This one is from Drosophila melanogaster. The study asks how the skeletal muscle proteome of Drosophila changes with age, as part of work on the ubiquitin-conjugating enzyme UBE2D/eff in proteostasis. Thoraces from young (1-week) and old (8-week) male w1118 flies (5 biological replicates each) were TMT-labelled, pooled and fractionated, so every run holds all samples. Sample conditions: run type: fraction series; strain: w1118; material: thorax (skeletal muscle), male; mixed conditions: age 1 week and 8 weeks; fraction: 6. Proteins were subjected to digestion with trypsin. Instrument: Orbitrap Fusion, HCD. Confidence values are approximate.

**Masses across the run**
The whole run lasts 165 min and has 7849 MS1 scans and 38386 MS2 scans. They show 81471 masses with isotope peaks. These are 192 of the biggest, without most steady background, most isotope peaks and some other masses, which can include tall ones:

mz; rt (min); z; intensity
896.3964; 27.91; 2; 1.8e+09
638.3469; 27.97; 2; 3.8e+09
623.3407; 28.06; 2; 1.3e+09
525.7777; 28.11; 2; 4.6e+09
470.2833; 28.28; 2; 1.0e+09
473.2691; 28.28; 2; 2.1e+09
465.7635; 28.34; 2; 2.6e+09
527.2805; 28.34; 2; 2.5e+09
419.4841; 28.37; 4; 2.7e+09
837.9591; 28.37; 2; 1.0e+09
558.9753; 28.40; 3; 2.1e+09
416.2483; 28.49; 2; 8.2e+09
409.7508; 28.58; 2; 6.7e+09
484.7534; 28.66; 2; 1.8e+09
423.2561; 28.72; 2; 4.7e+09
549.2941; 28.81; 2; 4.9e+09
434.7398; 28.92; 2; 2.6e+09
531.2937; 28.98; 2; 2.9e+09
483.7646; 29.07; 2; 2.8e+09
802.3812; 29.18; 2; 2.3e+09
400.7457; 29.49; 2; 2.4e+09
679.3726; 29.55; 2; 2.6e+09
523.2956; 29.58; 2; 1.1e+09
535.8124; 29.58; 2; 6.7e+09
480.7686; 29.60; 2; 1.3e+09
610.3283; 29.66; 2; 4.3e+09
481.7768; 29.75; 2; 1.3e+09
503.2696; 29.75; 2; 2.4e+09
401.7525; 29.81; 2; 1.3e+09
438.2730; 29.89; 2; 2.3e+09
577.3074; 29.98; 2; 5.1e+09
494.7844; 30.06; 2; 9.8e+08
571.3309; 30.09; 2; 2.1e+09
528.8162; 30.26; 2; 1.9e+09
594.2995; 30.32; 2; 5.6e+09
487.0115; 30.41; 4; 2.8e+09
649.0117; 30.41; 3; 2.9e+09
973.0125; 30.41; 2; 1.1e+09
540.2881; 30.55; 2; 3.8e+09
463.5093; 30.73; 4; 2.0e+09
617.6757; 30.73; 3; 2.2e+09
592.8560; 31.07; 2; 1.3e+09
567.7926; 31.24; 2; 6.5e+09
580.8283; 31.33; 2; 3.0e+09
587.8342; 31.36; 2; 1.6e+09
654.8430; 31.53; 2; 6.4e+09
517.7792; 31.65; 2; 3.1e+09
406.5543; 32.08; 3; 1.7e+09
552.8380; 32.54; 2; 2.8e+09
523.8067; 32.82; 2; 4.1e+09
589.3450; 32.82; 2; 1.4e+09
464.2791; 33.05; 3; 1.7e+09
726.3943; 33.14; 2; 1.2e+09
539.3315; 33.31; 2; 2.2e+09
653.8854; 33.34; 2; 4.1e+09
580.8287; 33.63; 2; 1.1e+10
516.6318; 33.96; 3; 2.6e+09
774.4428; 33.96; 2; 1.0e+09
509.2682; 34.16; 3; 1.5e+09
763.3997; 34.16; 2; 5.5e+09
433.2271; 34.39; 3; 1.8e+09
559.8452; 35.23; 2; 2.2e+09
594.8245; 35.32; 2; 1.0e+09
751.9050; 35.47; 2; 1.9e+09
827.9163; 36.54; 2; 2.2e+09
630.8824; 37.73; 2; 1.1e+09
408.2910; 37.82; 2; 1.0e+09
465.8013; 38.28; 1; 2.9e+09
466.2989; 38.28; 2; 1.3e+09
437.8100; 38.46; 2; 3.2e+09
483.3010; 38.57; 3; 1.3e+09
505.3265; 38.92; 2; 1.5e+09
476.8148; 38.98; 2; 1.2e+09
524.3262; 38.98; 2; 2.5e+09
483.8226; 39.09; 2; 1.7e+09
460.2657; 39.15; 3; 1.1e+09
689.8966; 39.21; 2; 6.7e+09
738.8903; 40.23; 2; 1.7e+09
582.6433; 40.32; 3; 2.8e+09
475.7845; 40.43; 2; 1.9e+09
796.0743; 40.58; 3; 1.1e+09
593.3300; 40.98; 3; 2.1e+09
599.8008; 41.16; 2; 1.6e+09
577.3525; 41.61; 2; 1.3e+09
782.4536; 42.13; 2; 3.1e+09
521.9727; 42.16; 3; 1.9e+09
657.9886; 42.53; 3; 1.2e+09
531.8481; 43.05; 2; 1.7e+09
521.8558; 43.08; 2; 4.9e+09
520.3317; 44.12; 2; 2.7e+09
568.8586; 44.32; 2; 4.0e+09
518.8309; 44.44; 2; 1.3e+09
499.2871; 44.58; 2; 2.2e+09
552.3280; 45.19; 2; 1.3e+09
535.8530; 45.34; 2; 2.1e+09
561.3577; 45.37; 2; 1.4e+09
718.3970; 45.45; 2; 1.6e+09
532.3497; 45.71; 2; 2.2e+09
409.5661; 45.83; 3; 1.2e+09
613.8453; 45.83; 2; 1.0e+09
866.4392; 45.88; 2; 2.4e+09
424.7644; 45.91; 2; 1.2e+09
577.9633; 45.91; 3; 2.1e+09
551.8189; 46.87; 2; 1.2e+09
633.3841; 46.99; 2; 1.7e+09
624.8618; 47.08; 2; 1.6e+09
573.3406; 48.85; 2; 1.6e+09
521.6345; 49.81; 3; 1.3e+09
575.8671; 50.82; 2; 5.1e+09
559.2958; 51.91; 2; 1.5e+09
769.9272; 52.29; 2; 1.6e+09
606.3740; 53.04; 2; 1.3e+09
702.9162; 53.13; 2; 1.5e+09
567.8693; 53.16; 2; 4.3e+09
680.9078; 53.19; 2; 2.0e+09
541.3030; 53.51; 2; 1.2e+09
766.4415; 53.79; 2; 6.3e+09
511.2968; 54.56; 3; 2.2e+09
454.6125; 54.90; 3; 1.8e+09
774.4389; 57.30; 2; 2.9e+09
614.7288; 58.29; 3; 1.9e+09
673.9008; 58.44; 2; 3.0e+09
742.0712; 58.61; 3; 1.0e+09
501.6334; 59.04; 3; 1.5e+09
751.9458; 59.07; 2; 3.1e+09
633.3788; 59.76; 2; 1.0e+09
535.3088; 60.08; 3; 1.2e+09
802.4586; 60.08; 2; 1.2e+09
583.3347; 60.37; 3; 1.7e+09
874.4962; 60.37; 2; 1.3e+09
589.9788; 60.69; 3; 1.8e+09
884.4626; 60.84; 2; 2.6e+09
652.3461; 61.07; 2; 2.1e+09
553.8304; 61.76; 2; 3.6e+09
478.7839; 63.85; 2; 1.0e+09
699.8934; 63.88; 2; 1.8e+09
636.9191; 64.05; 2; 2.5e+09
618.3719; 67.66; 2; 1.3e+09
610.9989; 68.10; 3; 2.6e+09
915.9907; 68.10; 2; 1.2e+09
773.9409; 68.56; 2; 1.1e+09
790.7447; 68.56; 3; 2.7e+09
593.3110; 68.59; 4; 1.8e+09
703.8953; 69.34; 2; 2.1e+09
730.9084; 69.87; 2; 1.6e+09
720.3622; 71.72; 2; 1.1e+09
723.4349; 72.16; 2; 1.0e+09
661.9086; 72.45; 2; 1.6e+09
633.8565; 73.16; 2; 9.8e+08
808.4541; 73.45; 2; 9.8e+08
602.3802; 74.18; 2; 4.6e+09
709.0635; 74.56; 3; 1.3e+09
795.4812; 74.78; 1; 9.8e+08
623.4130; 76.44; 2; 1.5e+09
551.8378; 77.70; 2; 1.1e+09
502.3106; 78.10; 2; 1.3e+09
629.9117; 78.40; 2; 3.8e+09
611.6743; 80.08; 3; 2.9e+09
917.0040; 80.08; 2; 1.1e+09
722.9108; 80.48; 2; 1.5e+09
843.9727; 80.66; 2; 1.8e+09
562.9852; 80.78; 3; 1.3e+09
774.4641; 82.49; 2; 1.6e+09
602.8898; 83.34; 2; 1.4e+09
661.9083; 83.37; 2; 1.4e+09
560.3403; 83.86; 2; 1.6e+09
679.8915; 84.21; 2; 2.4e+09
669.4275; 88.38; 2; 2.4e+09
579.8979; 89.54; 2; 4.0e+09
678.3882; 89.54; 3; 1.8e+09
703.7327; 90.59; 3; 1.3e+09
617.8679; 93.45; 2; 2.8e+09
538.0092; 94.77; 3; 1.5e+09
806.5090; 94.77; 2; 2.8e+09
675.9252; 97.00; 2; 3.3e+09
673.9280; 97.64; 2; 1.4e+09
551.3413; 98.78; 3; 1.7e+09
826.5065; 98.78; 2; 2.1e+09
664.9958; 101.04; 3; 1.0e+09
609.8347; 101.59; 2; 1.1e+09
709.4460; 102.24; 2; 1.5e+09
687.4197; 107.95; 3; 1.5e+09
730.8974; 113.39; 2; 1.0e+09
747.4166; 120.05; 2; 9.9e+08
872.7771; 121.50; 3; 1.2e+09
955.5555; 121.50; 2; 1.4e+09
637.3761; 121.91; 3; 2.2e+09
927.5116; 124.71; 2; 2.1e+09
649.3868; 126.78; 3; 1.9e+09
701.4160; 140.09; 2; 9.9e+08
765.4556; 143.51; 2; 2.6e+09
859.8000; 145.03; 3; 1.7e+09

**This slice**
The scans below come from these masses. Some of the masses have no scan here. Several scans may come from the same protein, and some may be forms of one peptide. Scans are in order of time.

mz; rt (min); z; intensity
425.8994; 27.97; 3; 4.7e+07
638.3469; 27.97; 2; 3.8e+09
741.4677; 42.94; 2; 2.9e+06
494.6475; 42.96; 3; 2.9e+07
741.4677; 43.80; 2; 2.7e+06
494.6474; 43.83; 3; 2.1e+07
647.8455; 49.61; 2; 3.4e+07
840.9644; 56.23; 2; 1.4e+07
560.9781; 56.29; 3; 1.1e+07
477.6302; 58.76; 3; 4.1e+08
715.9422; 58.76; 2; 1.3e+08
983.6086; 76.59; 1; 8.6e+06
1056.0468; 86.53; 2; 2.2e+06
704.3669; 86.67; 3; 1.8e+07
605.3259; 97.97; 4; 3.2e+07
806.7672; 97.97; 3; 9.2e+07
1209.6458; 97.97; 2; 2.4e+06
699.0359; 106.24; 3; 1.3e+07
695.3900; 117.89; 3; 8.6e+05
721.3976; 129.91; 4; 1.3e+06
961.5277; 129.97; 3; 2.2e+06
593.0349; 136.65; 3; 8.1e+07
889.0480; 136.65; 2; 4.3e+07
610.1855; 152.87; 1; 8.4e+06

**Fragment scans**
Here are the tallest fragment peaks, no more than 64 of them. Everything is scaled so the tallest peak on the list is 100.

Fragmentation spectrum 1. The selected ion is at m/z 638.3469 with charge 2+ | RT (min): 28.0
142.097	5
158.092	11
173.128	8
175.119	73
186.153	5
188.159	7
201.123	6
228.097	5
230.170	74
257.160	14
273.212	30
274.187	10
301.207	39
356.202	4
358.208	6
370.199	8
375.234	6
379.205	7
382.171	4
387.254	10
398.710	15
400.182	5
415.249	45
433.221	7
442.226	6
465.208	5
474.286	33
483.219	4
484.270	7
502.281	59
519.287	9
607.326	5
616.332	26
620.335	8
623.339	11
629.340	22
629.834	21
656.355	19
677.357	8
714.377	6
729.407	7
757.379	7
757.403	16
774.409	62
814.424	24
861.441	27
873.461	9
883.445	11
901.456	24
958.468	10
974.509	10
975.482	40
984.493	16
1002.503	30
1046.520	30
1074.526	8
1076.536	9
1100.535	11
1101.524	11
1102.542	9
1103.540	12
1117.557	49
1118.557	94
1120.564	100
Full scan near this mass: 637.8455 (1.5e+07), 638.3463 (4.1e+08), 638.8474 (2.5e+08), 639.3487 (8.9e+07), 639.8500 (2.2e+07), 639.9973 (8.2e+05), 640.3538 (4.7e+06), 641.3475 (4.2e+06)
Proposed peptide: (+229.16)-ANSPGTGSTVR (99%)
Assignments:
158.092,y1-NH3+
173.128,internal TV-CO
175.119,y1+
201.123,internal TV
230.170,cleaved tag
257.160,y2-NH3+
273.212,a1+
274.187,y2+
301.207,b1+
358.208,y3-NH3+
375.234,y3+
387.254,a2+
400.182,internal PGTGS
415.249,b2+
474.286,a3+
484.270,b3-H2O+
502.281,b3+
519.287,y5+
620.335,y6+
629.340,parent-H2O++
629.834,parent-NH3++
656.355,b5+
677.357,y7+
729.407,a6+
757.379,y8-NH3+
757.403,b6+
774.409,y8+
814.424,b7+
861.441,y9+
873.461,a8+
883.445,b8-H2O+
901.456,b8+
974.509,a9+
975.482,y10+
984.493,b9-H2O+
1002.503,b9+

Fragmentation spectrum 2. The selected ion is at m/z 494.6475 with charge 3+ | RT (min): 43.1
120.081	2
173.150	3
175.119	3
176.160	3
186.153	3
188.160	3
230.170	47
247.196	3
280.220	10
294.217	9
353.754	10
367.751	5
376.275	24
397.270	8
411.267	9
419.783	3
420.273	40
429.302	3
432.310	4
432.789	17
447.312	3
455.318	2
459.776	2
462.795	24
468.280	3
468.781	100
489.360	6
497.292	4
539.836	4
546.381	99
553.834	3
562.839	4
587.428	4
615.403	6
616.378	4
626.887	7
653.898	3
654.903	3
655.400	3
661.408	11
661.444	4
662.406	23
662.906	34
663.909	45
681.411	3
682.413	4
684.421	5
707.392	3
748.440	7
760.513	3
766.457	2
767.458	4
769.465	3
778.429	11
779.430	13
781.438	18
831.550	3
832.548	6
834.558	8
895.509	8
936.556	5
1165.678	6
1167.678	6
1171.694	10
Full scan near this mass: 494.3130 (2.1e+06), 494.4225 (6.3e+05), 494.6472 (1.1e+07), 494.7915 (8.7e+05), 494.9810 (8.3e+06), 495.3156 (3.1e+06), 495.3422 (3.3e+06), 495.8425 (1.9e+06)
Proposed peptide: (+229.16)-K(+229.16)FSDGLK(+229.16) (99%)
Assignments:
120.081,immonium F
230.170,cleaved tag
294.217,b1++
367.751,b2++
376.275,y1+
411.267,b3++
459.776,b4-H2O++
468.781,b4++
489.360,y2+
497.292,b5++
546.381,y3+
553.834,b6++
587.428,b1+
661.408,y4+
748.440,y5+
895.509,y6+
936.556,b4+

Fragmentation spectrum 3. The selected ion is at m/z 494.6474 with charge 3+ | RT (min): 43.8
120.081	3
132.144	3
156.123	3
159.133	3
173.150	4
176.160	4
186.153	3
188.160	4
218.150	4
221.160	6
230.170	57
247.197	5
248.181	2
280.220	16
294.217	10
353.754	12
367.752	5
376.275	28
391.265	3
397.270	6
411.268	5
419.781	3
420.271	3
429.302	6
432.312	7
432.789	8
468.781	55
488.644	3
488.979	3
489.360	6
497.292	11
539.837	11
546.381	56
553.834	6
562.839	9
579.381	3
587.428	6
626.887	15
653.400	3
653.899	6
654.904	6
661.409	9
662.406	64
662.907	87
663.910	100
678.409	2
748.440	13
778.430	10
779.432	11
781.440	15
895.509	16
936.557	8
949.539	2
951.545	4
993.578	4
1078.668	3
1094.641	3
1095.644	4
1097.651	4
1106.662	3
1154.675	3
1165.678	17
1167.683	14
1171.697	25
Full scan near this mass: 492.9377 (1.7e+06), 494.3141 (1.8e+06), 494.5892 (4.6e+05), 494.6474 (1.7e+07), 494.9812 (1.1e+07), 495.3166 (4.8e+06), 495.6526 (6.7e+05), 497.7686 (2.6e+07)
Same precursor as scan 2. The peaks in common include scan 2's b5++, b6++, y1+, y2+, y3+, y4+, y5+ and y6+.
Proposed peptide: (+229.16)-K(+229.16)FSDGLK(+229.16) (99%)
Assignments:
120.081,immonium F
230.170,cleaved tag
294.217,b1++
367.752,b2++
376.275,y1+
411.268,b3++
468.781,b4++
488.644,parent-H2O+++
488.979,parent-H2O+++ isotope
489.360,y2+
497.292,b5++
546.381,y3+
553.834,b6++
587.428,b1+
661.409,y4+
748.440,y5+
895.509,y6+
936.557,b4+
993.578,b5+
1078.668,a6+
1106.662,b6+

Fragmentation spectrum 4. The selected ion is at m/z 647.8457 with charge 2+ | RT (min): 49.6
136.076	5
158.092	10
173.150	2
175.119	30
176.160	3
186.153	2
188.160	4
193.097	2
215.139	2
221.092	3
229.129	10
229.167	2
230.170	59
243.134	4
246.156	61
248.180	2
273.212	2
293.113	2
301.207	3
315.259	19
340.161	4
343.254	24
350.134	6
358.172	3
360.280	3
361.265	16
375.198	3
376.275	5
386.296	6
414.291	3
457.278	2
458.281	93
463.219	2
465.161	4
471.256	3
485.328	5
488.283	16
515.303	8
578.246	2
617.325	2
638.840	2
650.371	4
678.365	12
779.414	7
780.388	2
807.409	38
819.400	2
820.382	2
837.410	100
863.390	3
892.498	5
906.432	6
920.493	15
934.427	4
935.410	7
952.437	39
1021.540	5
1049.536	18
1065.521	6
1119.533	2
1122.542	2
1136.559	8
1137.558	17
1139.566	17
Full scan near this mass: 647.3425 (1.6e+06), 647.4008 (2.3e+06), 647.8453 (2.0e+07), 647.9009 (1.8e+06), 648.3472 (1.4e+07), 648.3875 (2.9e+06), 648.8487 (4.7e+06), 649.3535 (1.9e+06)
Proposed peptide: (+229.16)-LDGYELEAR (99%)
Assignments:
136.076,immonium Y
158.092,y1-NH3+
175.119,y1+
193.097,internal GY-CO
215.139,internal EL-CO
221.092,internal GY
229.129,y2-NH3+
230.170,cleaved tag
243.134,internal EL
246.156,y2+
293.113,internal YE
315.259,a1+
343.254,b1+
350.134,internal GYE
358.172,y3-NH3+
375.198,y3+
458.281,b2+
463.219,internal GYEL
465.161,internal DGYE
471.256,y4-NH3+
488.283,y4+
515.303,b3+
617.325,y5+
638.840,parent-H2O++
650.371,a4+
678.365,b4+
779.414,a5+
780.388,y6+
807.409,b5+
819.400,y7-H2O+
820.382,y7-NH3+
837.410,y7+
892.498,a6+
920.493,b6+
934.427,y8-H2O+
935.410,y8-NH3+
952.437,y8+
1021.540,a7+
1049.536,b7+

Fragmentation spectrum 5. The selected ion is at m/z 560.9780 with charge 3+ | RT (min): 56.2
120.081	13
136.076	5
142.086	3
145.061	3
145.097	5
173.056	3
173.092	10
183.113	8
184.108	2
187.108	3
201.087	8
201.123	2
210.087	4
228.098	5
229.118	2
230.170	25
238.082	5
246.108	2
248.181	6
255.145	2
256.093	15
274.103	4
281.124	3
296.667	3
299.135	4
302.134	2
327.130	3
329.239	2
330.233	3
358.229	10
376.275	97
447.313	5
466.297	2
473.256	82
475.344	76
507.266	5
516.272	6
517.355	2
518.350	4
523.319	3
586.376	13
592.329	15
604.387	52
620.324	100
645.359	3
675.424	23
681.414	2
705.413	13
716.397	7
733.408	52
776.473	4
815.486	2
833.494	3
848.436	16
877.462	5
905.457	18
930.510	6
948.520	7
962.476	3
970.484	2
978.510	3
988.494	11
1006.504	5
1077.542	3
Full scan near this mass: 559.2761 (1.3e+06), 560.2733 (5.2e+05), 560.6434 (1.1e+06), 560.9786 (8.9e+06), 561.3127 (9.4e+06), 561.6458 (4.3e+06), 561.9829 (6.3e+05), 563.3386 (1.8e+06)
Proposed peptide: (+229.16)-QDFIDGTAEVK(+229.16) (99%)
Assignments:
120.081,immonium F
145.061,internal DG-CO
145.097,internal TA-CO
173.056,internal DG
173.092,internal TA
201.087,internal AE
201.123,internal ID-CO
229.118,internal ID
230.170,cleaved tag
256.093,internal DGT-H2O
274.103,internal DGT
302.134,internal TAE
330.233,a1+
358.229,b1+
376.275,y1+
473.256,b2+
475.344,y2+
586.376,y3-H2O+
592.329,a3+
604.387,y3+
620.324,b3+
675.424,y4+
705.413,a4+
733.408,b4+
776.473,y5+
815.486,y6-H2O+
833.494,y6+
848.436,b5+
877.462,a6+
905.457,b6+
930.510,y7-H2O+
948.520,y7+
978.510,a7+
988.494,b7-H2O+
1006.504,b7+
1077.542,b8+

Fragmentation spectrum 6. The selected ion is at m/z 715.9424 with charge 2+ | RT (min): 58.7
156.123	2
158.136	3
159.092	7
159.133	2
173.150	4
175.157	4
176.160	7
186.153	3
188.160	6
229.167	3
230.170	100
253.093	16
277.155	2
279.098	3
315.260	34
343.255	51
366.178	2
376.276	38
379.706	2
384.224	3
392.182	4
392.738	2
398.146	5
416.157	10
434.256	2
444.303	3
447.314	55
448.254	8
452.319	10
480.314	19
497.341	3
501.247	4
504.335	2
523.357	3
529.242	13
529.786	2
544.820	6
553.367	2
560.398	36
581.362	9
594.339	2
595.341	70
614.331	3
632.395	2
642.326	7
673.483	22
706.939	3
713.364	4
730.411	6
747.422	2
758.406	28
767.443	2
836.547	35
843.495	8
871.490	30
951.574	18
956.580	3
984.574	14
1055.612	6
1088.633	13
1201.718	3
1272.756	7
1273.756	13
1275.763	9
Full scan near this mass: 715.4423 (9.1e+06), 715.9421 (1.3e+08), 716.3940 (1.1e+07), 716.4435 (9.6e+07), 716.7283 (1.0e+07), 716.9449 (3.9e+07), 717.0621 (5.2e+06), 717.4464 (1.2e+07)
Proposed peptide: (+229.16)-LHDYLIAK(+229.16) (99%)
Assignments:
230.170,cleaved tag
253.093,internal HD
277.155,internal YL
279.098,internal DY
315.260,a1+
343.255,b1+
376.276,y1+
379.706,b4++
392.182,internal DYL
416.157,internal HDY
447.314,y2+
452.319,a2+
480.314,b2+
529.242,internal HDYL
544.820,y7++
560.398,y3+
595.341,b3+
673.483,y4+
706.939,parent-H2O++
730.411,a4+
758.406,b4+
836.547,y5+
843.495,a5+
871.490,b5+
951.574,y6+
956.580,a6+
984.574,b6+
1055.612,b7+
1088.633,y7+
Further peaks fit a co-eluting peptide: (+229.16)-ITHWQYLTQDQQK(+229.16) [z=3] - b2+ 444.303, y2+ 504.335, b3+ 581.362, y3+ 632.395, y4+ 747.422, b4+ 767.443

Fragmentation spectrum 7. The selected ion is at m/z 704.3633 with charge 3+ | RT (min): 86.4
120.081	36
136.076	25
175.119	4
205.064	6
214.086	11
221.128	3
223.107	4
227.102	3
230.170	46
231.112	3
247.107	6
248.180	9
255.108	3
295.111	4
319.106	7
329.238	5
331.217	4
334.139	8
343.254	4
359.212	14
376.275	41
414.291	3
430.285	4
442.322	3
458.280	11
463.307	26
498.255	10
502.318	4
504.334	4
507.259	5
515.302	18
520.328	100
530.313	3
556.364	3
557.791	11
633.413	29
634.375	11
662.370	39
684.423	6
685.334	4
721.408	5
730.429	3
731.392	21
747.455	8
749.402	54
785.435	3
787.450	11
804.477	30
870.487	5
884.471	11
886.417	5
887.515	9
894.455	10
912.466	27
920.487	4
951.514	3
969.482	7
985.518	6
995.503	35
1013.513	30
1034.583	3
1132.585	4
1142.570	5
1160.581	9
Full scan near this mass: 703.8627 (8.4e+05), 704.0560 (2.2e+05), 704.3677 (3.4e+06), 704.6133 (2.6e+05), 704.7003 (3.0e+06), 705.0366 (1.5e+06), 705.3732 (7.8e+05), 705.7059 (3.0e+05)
Proposed peptide: (+229.16)-EVGFSYTFM(+15.99)GNLGSK(+229.16) (90%)
Assignments:
120.081,immonium F
136.076,immonium Y
205.064,internal M(+15.99)G
230.170,cleaved tag
295.111,internal FM(+15.99)
319.106,internal M(+15.99)GN
331.217,a1+
359.212,b1+
376.275,y1+
430.285,a2+
458.280,b2+
463.307,y2+
502.318,y3-H2O+
515.302,b3+
520.328,y3+
633.413,y4+
634.375,a4+
662.370,b4+
721.408,a5+
730.429,y5-NH3+
731.392,b5-H2O+
747.455,y5+
749.402,b5+
787.450,y6-NH3+
804.477,y6+
884.471,a6+
887.515,y7-CH4SO+
894.455,b6-H2O+
912.466,b6+
951.514,y7+
985.518,a7+
995.503,b7-H2O+
1013.513,b7+
1034.583,y8-CH4SO+
1132.585,a8+
1142.570,b8-H2O+
1160.581,b8+

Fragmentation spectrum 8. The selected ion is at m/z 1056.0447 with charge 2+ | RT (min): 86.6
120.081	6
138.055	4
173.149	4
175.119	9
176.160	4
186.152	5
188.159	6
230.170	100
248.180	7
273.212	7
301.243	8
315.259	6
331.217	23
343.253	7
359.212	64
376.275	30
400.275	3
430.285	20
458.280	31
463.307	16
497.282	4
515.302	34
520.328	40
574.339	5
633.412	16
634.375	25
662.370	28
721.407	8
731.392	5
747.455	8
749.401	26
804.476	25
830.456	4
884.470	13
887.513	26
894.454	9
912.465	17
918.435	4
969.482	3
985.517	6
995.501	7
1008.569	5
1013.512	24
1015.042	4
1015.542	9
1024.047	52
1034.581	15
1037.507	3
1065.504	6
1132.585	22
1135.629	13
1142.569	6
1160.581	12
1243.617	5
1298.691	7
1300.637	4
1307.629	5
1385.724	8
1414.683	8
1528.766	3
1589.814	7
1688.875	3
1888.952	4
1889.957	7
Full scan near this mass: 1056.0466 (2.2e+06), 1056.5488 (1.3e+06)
The same neutral mass as scan 7, in a different charge state and at about the same time. The peaks in common include scan 7's b7+, b8+, y1+, y2+, y3+, y4+, y5+ and y6+.
Proposed peptide: (+229.16)-EVGFSYTFM(+15.99)GNLGSK(+229.16) (99%)
Assignments:
120.081,immonium F
230.170,cleaved tag
331.217,a1+
359.212,b1+
376.275,y1+
430.285,a2+
458.280,b2+
463.307,y2+
515.302,b3+
520.328,y3+
633.412,y4+
634.375,a4+
662.370,b4+
721.407,a5+
731.392,b5-H2O+
747.455,y5+
749.401,b5+
804.476,y6+
884.470,a6+
887.513,y7-CH4SO+
894.454,b6-H2O+
912.465,b6+
985.517,a7+
995.501,b7-H2O+
1013.512,b7+
1024.047,parent-CH4SO++
1034.581,y8-CH4SO+
1132.585,a8+
1135.629,y9-CH4SO+
1142.569,b8-H2O+
1160.581,b8+
1243.617,b9-CH4SO+
1298.691,y10-CH4SO+
1300.637,b10-CH4SO+
1385.724,y11-CH4SO+
1414.683,b11-CH4SO+
1589.814,y13-CH4SO+
1688.875,y14-CH4SO+

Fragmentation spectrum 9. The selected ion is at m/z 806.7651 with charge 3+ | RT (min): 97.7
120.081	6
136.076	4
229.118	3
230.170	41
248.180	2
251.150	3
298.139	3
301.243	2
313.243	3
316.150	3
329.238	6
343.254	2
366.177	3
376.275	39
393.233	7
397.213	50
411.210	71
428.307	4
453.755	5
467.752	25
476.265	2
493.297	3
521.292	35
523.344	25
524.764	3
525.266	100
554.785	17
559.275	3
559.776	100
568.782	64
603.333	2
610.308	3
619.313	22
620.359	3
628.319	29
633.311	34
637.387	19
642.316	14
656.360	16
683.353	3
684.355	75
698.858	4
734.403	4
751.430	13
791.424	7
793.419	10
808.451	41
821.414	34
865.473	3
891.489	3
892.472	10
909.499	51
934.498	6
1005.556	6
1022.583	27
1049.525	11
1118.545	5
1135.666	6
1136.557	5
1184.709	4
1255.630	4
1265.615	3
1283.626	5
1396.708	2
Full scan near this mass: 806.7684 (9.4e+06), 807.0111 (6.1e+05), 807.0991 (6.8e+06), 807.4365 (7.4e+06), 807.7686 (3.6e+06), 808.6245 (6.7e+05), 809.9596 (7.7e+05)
Proposed peptide: (+229.16)-YQYHLDSFIITGNNFK(+229.16) (99%)
Assignments:
120.081,immonium F
136.076,immonium Y
229.118,internal LD
230.170,cleaved tag
251.150,internal HL
298.139,internal LDS-H2O
316.150,internal LDS
366.177,internal HLD
376.275,y1+
393.233,b1+
411.210,b4++
467.752,b5++
493.297,a2+
521.292,b2+
523.344,y2+
525.266,b6++
559.776,b7-H2O++
568.782,b7++
620.359,y3-NH3+
633.311,b8-H2O++
637.387,y3+
642.316,b8++
656.360,a3+
684.355,b3+
698.858,b9++
734.403,y4-NH3+
751.430,y4+
791.424,y5-NH3+
793.419,a4+
808.451,y5+
821.414,b4+
891.489,y6-H2O+
892.472,y6-NH3+
909.499,y6+
934.498,b5+
1005.556,y7-NH3+
1022.583,y7+
1049.525,b6+
1118.545,b7-H2O+
1135.666,y8+
1136.557,b7+
1255.630,a8+
1265.615,b8-H2O+
1283.626,b8+
1396.708,b9+

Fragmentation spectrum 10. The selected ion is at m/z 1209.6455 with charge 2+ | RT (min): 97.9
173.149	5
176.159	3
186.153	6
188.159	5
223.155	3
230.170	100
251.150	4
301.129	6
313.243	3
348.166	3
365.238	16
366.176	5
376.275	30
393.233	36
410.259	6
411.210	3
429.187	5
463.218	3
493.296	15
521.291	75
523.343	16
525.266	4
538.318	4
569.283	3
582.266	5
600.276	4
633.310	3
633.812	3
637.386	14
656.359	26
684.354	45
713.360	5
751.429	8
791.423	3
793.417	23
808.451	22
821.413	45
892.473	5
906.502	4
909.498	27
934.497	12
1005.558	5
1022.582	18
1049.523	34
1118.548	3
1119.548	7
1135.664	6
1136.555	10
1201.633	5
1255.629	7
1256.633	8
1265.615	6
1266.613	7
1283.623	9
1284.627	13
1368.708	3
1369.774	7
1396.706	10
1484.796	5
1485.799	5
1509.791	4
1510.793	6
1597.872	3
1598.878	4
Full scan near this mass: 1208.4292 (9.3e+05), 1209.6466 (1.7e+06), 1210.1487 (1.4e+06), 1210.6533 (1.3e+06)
Same neutral mass as scan 9, in a different charge state and at about the same time. Shared peaks include scan 9's y1+, y2+, y3+, y4+, y5+, y6+, y7+ and y8+.
Proposed peptide: (+229.16)-YQYHLDSFIITGNNFK(+229.16) (99%)
Assignments:
223.155,internal HL-CO
230.170,cleaved tag
251.150,internal HL
301.129,internal YH
365.238,a1+
366.176,internal HLD
376.275,y1+
393.233,b1+
429.187,internal QYH
463.218,internal LDSF
493.296,a2+
521.291,b2+
523.343,y2+
633.310,b8-H2O++
633.812,b8-H2O++ isotope
637.386,y3+
656.359,a3+
684.354,b3+
751.429,y4+
791.423,y5-NH3+
793.417,a4+
808.451,y5+
821.413,b4+
892.473,y6-NH3+
906.502,a5+
909.498,y6+
934.497,b5+
1005.558,y7-NH3+
1022.582,y7+
1049.523,b6+
1118.548,b7-H2O+
1135.664,y8+
1136.555,b7+
1255.629,a8+
1256.633,a8+ isotope
1265.615,b8-H2O+
1266.613,b8-H2O+ isotope
1283.623,b8+
1284.627,b8+ isotope
1368.708,a9+
1369.774,y10+
1396.706,b9+
1484.796,y11+
1485.799,y11+ isotope
1509.791,b10+
1510.793,b10+ isotope
1597.872,y12+
1598.878,y12+ isotope

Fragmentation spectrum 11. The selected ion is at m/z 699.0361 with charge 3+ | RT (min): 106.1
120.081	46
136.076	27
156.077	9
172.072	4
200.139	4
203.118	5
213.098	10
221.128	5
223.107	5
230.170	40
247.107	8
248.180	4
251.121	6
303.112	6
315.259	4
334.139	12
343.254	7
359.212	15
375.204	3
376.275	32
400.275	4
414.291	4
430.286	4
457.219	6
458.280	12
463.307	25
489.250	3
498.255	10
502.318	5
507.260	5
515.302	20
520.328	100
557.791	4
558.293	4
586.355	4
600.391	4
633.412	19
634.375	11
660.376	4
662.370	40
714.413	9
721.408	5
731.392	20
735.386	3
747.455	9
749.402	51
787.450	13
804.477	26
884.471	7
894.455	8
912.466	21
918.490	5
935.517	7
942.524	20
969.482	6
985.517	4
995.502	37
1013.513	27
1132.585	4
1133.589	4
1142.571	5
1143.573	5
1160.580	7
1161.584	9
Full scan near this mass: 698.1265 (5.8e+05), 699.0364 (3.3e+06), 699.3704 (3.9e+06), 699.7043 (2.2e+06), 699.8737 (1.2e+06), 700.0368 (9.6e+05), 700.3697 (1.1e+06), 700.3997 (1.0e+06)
Compared with scan 7, the neutral mass is about 15.98 Da lighter. The peaks in common include scan 7's b7+, b8+, y1+, y2+, y3+, y4+, y5+ and y6+. Shifted by that mass: scan 7's y7+ to 935.517.
Proposed peptide: (+229.16)-EVGFSYTFMGNLGSK(+229.16) (99%)
Assignments:
120.081,immonium F
136.076,immonium Y
172.072,internal GN
230.170,cleaved tag
303.112,internal MGN
359.212,b1+
376.275,y1+
430.286,a2+
458.280,b2+
463.307,y2+
502.318,y3-H2O+
515.302,b3+
520.328,y3+
633.412,y4+
634.375,a4+
662.370,b4+
721.408,a5+
731.392,b5-H2O+
747.455,y5+
749.402,b5+
787.450,y6-NH3+
804.477,y6+
884.471,a6+
894.455,b6-H2O+
912.466,b6+
918.490,y7-NH3+
935.517,y7+
985.517,a7+
995.502,b7-H2O+
1013.513,b7+
1132.585,a8+
1133.589,a8+ isotope
1142.571,b8-H2O+
1143.573,b8-H2O+ isotope
1160.580,b8+
1161.584,b8+ isotope

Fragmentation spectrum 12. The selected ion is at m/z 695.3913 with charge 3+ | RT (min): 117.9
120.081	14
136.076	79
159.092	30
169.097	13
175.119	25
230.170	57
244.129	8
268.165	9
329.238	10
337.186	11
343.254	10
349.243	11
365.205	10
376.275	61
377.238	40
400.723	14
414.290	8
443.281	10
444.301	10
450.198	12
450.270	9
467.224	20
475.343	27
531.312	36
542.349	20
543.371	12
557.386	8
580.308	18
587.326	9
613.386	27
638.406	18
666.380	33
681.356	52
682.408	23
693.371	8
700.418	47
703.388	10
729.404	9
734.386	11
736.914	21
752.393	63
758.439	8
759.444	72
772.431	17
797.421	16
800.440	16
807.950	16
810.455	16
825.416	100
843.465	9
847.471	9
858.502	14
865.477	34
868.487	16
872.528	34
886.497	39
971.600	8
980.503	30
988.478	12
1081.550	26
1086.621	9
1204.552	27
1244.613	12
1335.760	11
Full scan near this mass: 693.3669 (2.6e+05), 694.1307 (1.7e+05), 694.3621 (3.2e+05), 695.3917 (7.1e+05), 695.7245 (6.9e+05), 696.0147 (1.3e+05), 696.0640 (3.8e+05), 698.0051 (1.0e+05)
Proposed peptide: (+229.16)-TILSDLVDSTGDYVK(+229.16) (95%)
Assignments:
136.076,immonium Y
230.170,cleaved tag
376.275,y1+
444.301,b2+
475.343,y2+
557.386,b3+
638.406,y3+
759.444,b5+
810.455,y5+
872.528,b6+
971.600,b7+
1086.621,b8+

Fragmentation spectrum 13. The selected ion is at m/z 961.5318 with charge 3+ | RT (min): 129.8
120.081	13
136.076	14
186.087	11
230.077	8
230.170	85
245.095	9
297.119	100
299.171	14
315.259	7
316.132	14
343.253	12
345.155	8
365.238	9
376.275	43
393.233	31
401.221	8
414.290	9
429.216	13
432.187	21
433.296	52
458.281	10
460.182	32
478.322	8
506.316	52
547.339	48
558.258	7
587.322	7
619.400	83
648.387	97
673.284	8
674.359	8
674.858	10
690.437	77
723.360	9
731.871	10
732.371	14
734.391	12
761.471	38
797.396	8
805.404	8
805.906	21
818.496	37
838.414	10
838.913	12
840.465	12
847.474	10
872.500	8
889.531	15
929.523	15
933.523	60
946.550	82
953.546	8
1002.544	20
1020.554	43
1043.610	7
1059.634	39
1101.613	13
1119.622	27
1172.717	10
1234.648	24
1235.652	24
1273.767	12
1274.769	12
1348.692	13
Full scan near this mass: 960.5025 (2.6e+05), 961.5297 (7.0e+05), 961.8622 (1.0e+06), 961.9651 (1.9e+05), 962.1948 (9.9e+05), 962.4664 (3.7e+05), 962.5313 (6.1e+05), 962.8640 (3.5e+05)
Proposed peptide: (+229.16)-YILAQDSVDNNFTIIGQLTNGK(+229.16) (90%)
Assignments:
120.081,immonium F
136.076,immonium Y
186.087,internal GQ
230.077,internal DN
230.170,cleaved tag
299.171,internal IGQ
365.238,a1+
376.275,y1+
393.233,b1+
433.296,y2+
478.322,a2+
506.316,b2+
547.339,y3+
619.400,b3+
648.387,y4+
690.437,b4+
761.471,y5+
818.496,b5+
872.500,y6-NH3+
889.531,y6+
929.523,y7-NH3+
933.523,b6+
946.550,y7+
1002.544,b7-H2O+
1020.554,b7+
1059.634,y8+
1101.613,b8-H2O+
1119.622,b8+
1172.717,y9+
1234.648,b9+
1235.652,b9+ isotope
1273.767,y10+
1274.769,y10+ isotope
1348.692,b10+

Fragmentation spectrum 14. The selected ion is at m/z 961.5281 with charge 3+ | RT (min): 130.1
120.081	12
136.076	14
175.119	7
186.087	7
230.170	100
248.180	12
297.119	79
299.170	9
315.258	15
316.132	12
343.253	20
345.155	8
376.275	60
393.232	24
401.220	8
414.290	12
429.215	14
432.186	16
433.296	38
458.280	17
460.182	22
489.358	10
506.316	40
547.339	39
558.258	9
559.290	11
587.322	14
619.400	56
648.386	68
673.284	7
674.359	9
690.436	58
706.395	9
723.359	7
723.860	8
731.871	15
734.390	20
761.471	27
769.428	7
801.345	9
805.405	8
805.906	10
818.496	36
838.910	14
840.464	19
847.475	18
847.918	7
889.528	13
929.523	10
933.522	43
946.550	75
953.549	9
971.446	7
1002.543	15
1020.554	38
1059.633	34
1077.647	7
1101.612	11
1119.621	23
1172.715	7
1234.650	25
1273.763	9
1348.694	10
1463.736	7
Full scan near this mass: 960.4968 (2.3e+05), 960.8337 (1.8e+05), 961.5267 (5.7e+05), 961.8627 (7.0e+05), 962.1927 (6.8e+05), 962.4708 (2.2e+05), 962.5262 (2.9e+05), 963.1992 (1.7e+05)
The same precursor as scan 13 and at about the same time. Shared peaks include scan 13's y3+, y4+, y5+, y6+, y7+, y8+, y9+ and y10+.
Proposed peptide: (+229.16)-YILAQDSVDNNFTIIGQLTNGK(+229.16) (99%)
Assignments:
120.081,immonium F
136.076,immonium Y
186.087,internal GQ
230.170,cleaved tag
299.170,internal IGQ
376.275,y1+
393.232,b1+
433.296,y2+
506.316,b2+
547.339,y3+
619.400,b3+
648.386,y4+
690.436,b4+
761.471,y5+
818.496,b5+
889.528,y6+
929.523,y7-NH3+
933.522,b6+
946.550,y7+
1002.543,b7-H2O+
1020.554,b7+
1059.633,y8+
1101.612,b8-H2O+
1119.621,b8+
1172.715,y9+
1234.650,b9+
1273.763,y10+
1348.694,b10+

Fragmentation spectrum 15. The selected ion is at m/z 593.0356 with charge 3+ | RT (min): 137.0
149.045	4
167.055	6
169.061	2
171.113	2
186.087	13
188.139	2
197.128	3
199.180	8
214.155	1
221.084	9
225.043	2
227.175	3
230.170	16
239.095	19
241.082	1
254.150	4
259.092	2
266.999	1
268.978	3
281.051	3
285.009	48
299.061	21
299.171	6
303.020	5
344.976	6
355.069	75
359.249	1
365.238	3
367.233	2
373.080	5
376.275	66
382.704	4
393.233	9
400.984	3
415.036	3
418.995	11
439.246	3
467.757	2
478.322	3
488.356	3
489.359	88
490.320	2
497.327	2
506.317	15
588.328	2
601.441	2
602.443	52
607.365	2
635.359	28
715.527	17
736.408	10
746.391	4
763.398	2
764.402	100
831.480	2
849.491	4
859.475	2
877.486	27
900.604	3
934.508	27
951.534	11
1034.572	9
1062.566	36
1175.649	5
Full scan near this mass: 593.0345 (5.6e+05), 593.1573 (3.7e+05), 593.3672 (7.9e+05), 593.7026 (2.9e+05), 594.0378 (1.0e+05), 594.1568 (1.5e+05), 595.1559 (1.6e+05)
Proposed peptide: (+229.16)-YIEELGQLLIK(+229.16) (99%)
Assignments:
171.113,internal LG
186.087,internal GQ
199.180,internal LL-CO
227.175,internal LL
230.170,cleaved tag
241.082,internal EE-H2O
259.092,internal EE
299.171,internal LGQ
359.249,y1-NH3+
365.238,a1+
376.275,y1+
393.233,b1+
478.322,a2+
489.359,y2+
506.317,b2+
602.443,y3+
607.365,a3+
635.359,b3+
715.527,y4+
736.408,a4+
746.391,b4-H2O+
764.402,b4+
849.491,a5+
859.475,b5-H2O+
877.486,b5+
900.604,y6+
934.508,b6+
1034.572,a7+
1062.566,b7+
1175.649,b8+

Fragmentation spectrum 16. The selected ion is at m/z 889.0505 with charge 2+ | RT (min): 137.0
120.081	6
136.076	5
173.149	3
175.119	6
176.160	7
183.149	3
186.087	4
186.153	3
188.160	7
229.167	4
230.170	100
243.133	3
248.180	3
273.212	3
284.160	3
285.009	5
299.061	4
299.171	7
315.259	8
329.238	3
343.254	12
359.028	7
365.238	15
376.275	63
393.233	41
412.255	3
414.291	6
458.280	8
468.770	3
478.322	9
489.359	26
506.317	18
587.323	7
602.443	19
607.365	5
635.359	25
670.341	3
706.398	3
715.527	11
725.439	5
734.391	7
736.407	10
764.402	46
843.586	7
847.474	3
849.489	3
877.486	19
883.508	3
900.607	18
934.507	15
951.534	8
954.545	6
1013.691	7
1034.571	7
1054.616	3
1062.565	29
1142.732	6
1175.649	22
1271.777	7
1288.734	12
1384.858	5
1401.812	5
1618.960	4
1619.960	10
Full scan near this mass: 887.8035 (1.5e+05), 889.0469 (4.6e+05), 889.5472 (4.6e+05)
Same neutral mass as scan 15, at another charge and at about the same time. Shared peaks include scan 15's b6+, b7+, b8+, y1+, y2+, y3+, y4+ and y6+.
Proposed peptide: (+229.16)-YIEELGQLLIK(+229.16) (99%)
Assignments:
136.076,immonium Y
186.087,internal GQ
230.170,cleaved tag
243.133,internal IE
299.171,internal LGQ
365.238,a1+
376.275,y1+
393.233,b1+
412.255,internal LGQL
478.322,a2+
489.359,y2+
506.317,b2+
602.443,y3+
607.365,a3+
635.359,b3+
715.527,y4+
736.407,a4+
764.402,b4+
843.586,y5+
849.489,a5+
877.486,b5+
900.607,y6+
934.507,b6+
1013.691,y7+
1034.571,a7+
1062.565,b7+
1142.732,y8+
1175.649,b8+
1271.777,y9+
1288.734,b9+
1384.858,y10+
1401.812,b10+

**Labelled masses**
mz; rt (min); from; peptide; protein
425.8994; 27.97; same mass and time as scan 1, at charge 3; (+229.16)-ANSPGTGSTVR; apolpp
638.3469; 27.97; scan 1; (+229.16)-ANSPGTGSTVR; apolpp
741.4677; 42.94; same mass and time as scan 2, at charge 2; (+229.16)-K(+229.16)FSDGLK(+229.16); apolpp
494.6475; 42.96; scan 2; (+229.16)-K(+229.16)FSDGLK(+229.16); apolpp
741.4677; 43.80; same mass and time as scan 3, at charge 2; (+229.16)-K(+229.16)FSDGLK(+229.16); apolpp
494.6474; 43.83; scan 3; (+229.16)-K(+229.16)FSDGLK(+229.16); apolpp
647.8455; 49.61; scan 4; (+229.16)-LDGYELEAR; apolpp
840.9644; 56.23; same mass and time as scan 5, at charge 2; (+229.16)-QDFIDGTAEVK(+229.16); apolpp
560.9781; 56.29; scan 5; (+229.16)-QDFIDGTAEVK(+229.16); apolpp
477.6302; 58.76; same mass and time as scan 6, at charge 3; (+229.16)-LHDYLIAK(+229.16); apolpp
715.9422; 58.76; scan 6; (+229.16)-LHDYLIAK(+229.16); apolpp
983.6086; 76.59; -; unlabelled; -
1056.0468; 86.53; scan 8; (+229.16)-EVGFSYTFM(+15.99)GNLGSK(+229.16); apolpp
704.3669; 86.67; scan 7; (+229.16)-EVGFSYTFM(+15.99)GNLGSK(+229.16); apolpp
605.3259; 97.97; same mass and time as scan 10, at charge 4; (+229.16)-YQYHLDSFIITGNNFK(+229.16); apolpp
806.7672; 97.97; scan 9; (+229.16)-YQYHLDSFIITGNNFK(+229.16); apolpp
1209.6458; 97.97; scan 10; (+229.16)-YQYHLDSFIITGNNFK(+229.16); apolpp
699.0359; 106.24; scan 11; (+229.16)-EVGFSYTFMGNLGSK(+229.16); apolpp
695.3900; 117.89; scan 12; (+229.16)-TILSDLVDSTGDYVK(+229.16); apolpp
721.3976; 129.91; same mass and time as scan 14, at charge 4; (+229.16)-YILAQDSVDNNFTIIGQLTNGK(+229.16); apolpp
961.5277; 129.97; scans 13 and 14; (+229.16)-YILAQDSVDNNFTIIGQLTNGK(+229.16); apolpp
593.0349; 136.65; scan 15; (+229.16)-YIEELGQLLIK(+229.16); apolpp
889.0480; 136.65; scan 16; (+229.16)-YIEELGQLLIK(+229.16); apolpp
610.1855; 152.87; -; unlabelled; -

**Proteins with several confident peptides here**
- Scans 1, 2, 3, 4, 5, 6, 7, 8, 9, 10, 11, 12, 13, 14, 15 and 16: 10 peptides of Apolipophorins (apolpp, Q9V496). These scans cover residues 273-283, 303-317, 446-452, 1940-1948, 2014-2028, 2105-2120, 2370-2380, 2679-2686, 2697-2707 and 2812-2833 of its 3351 residues.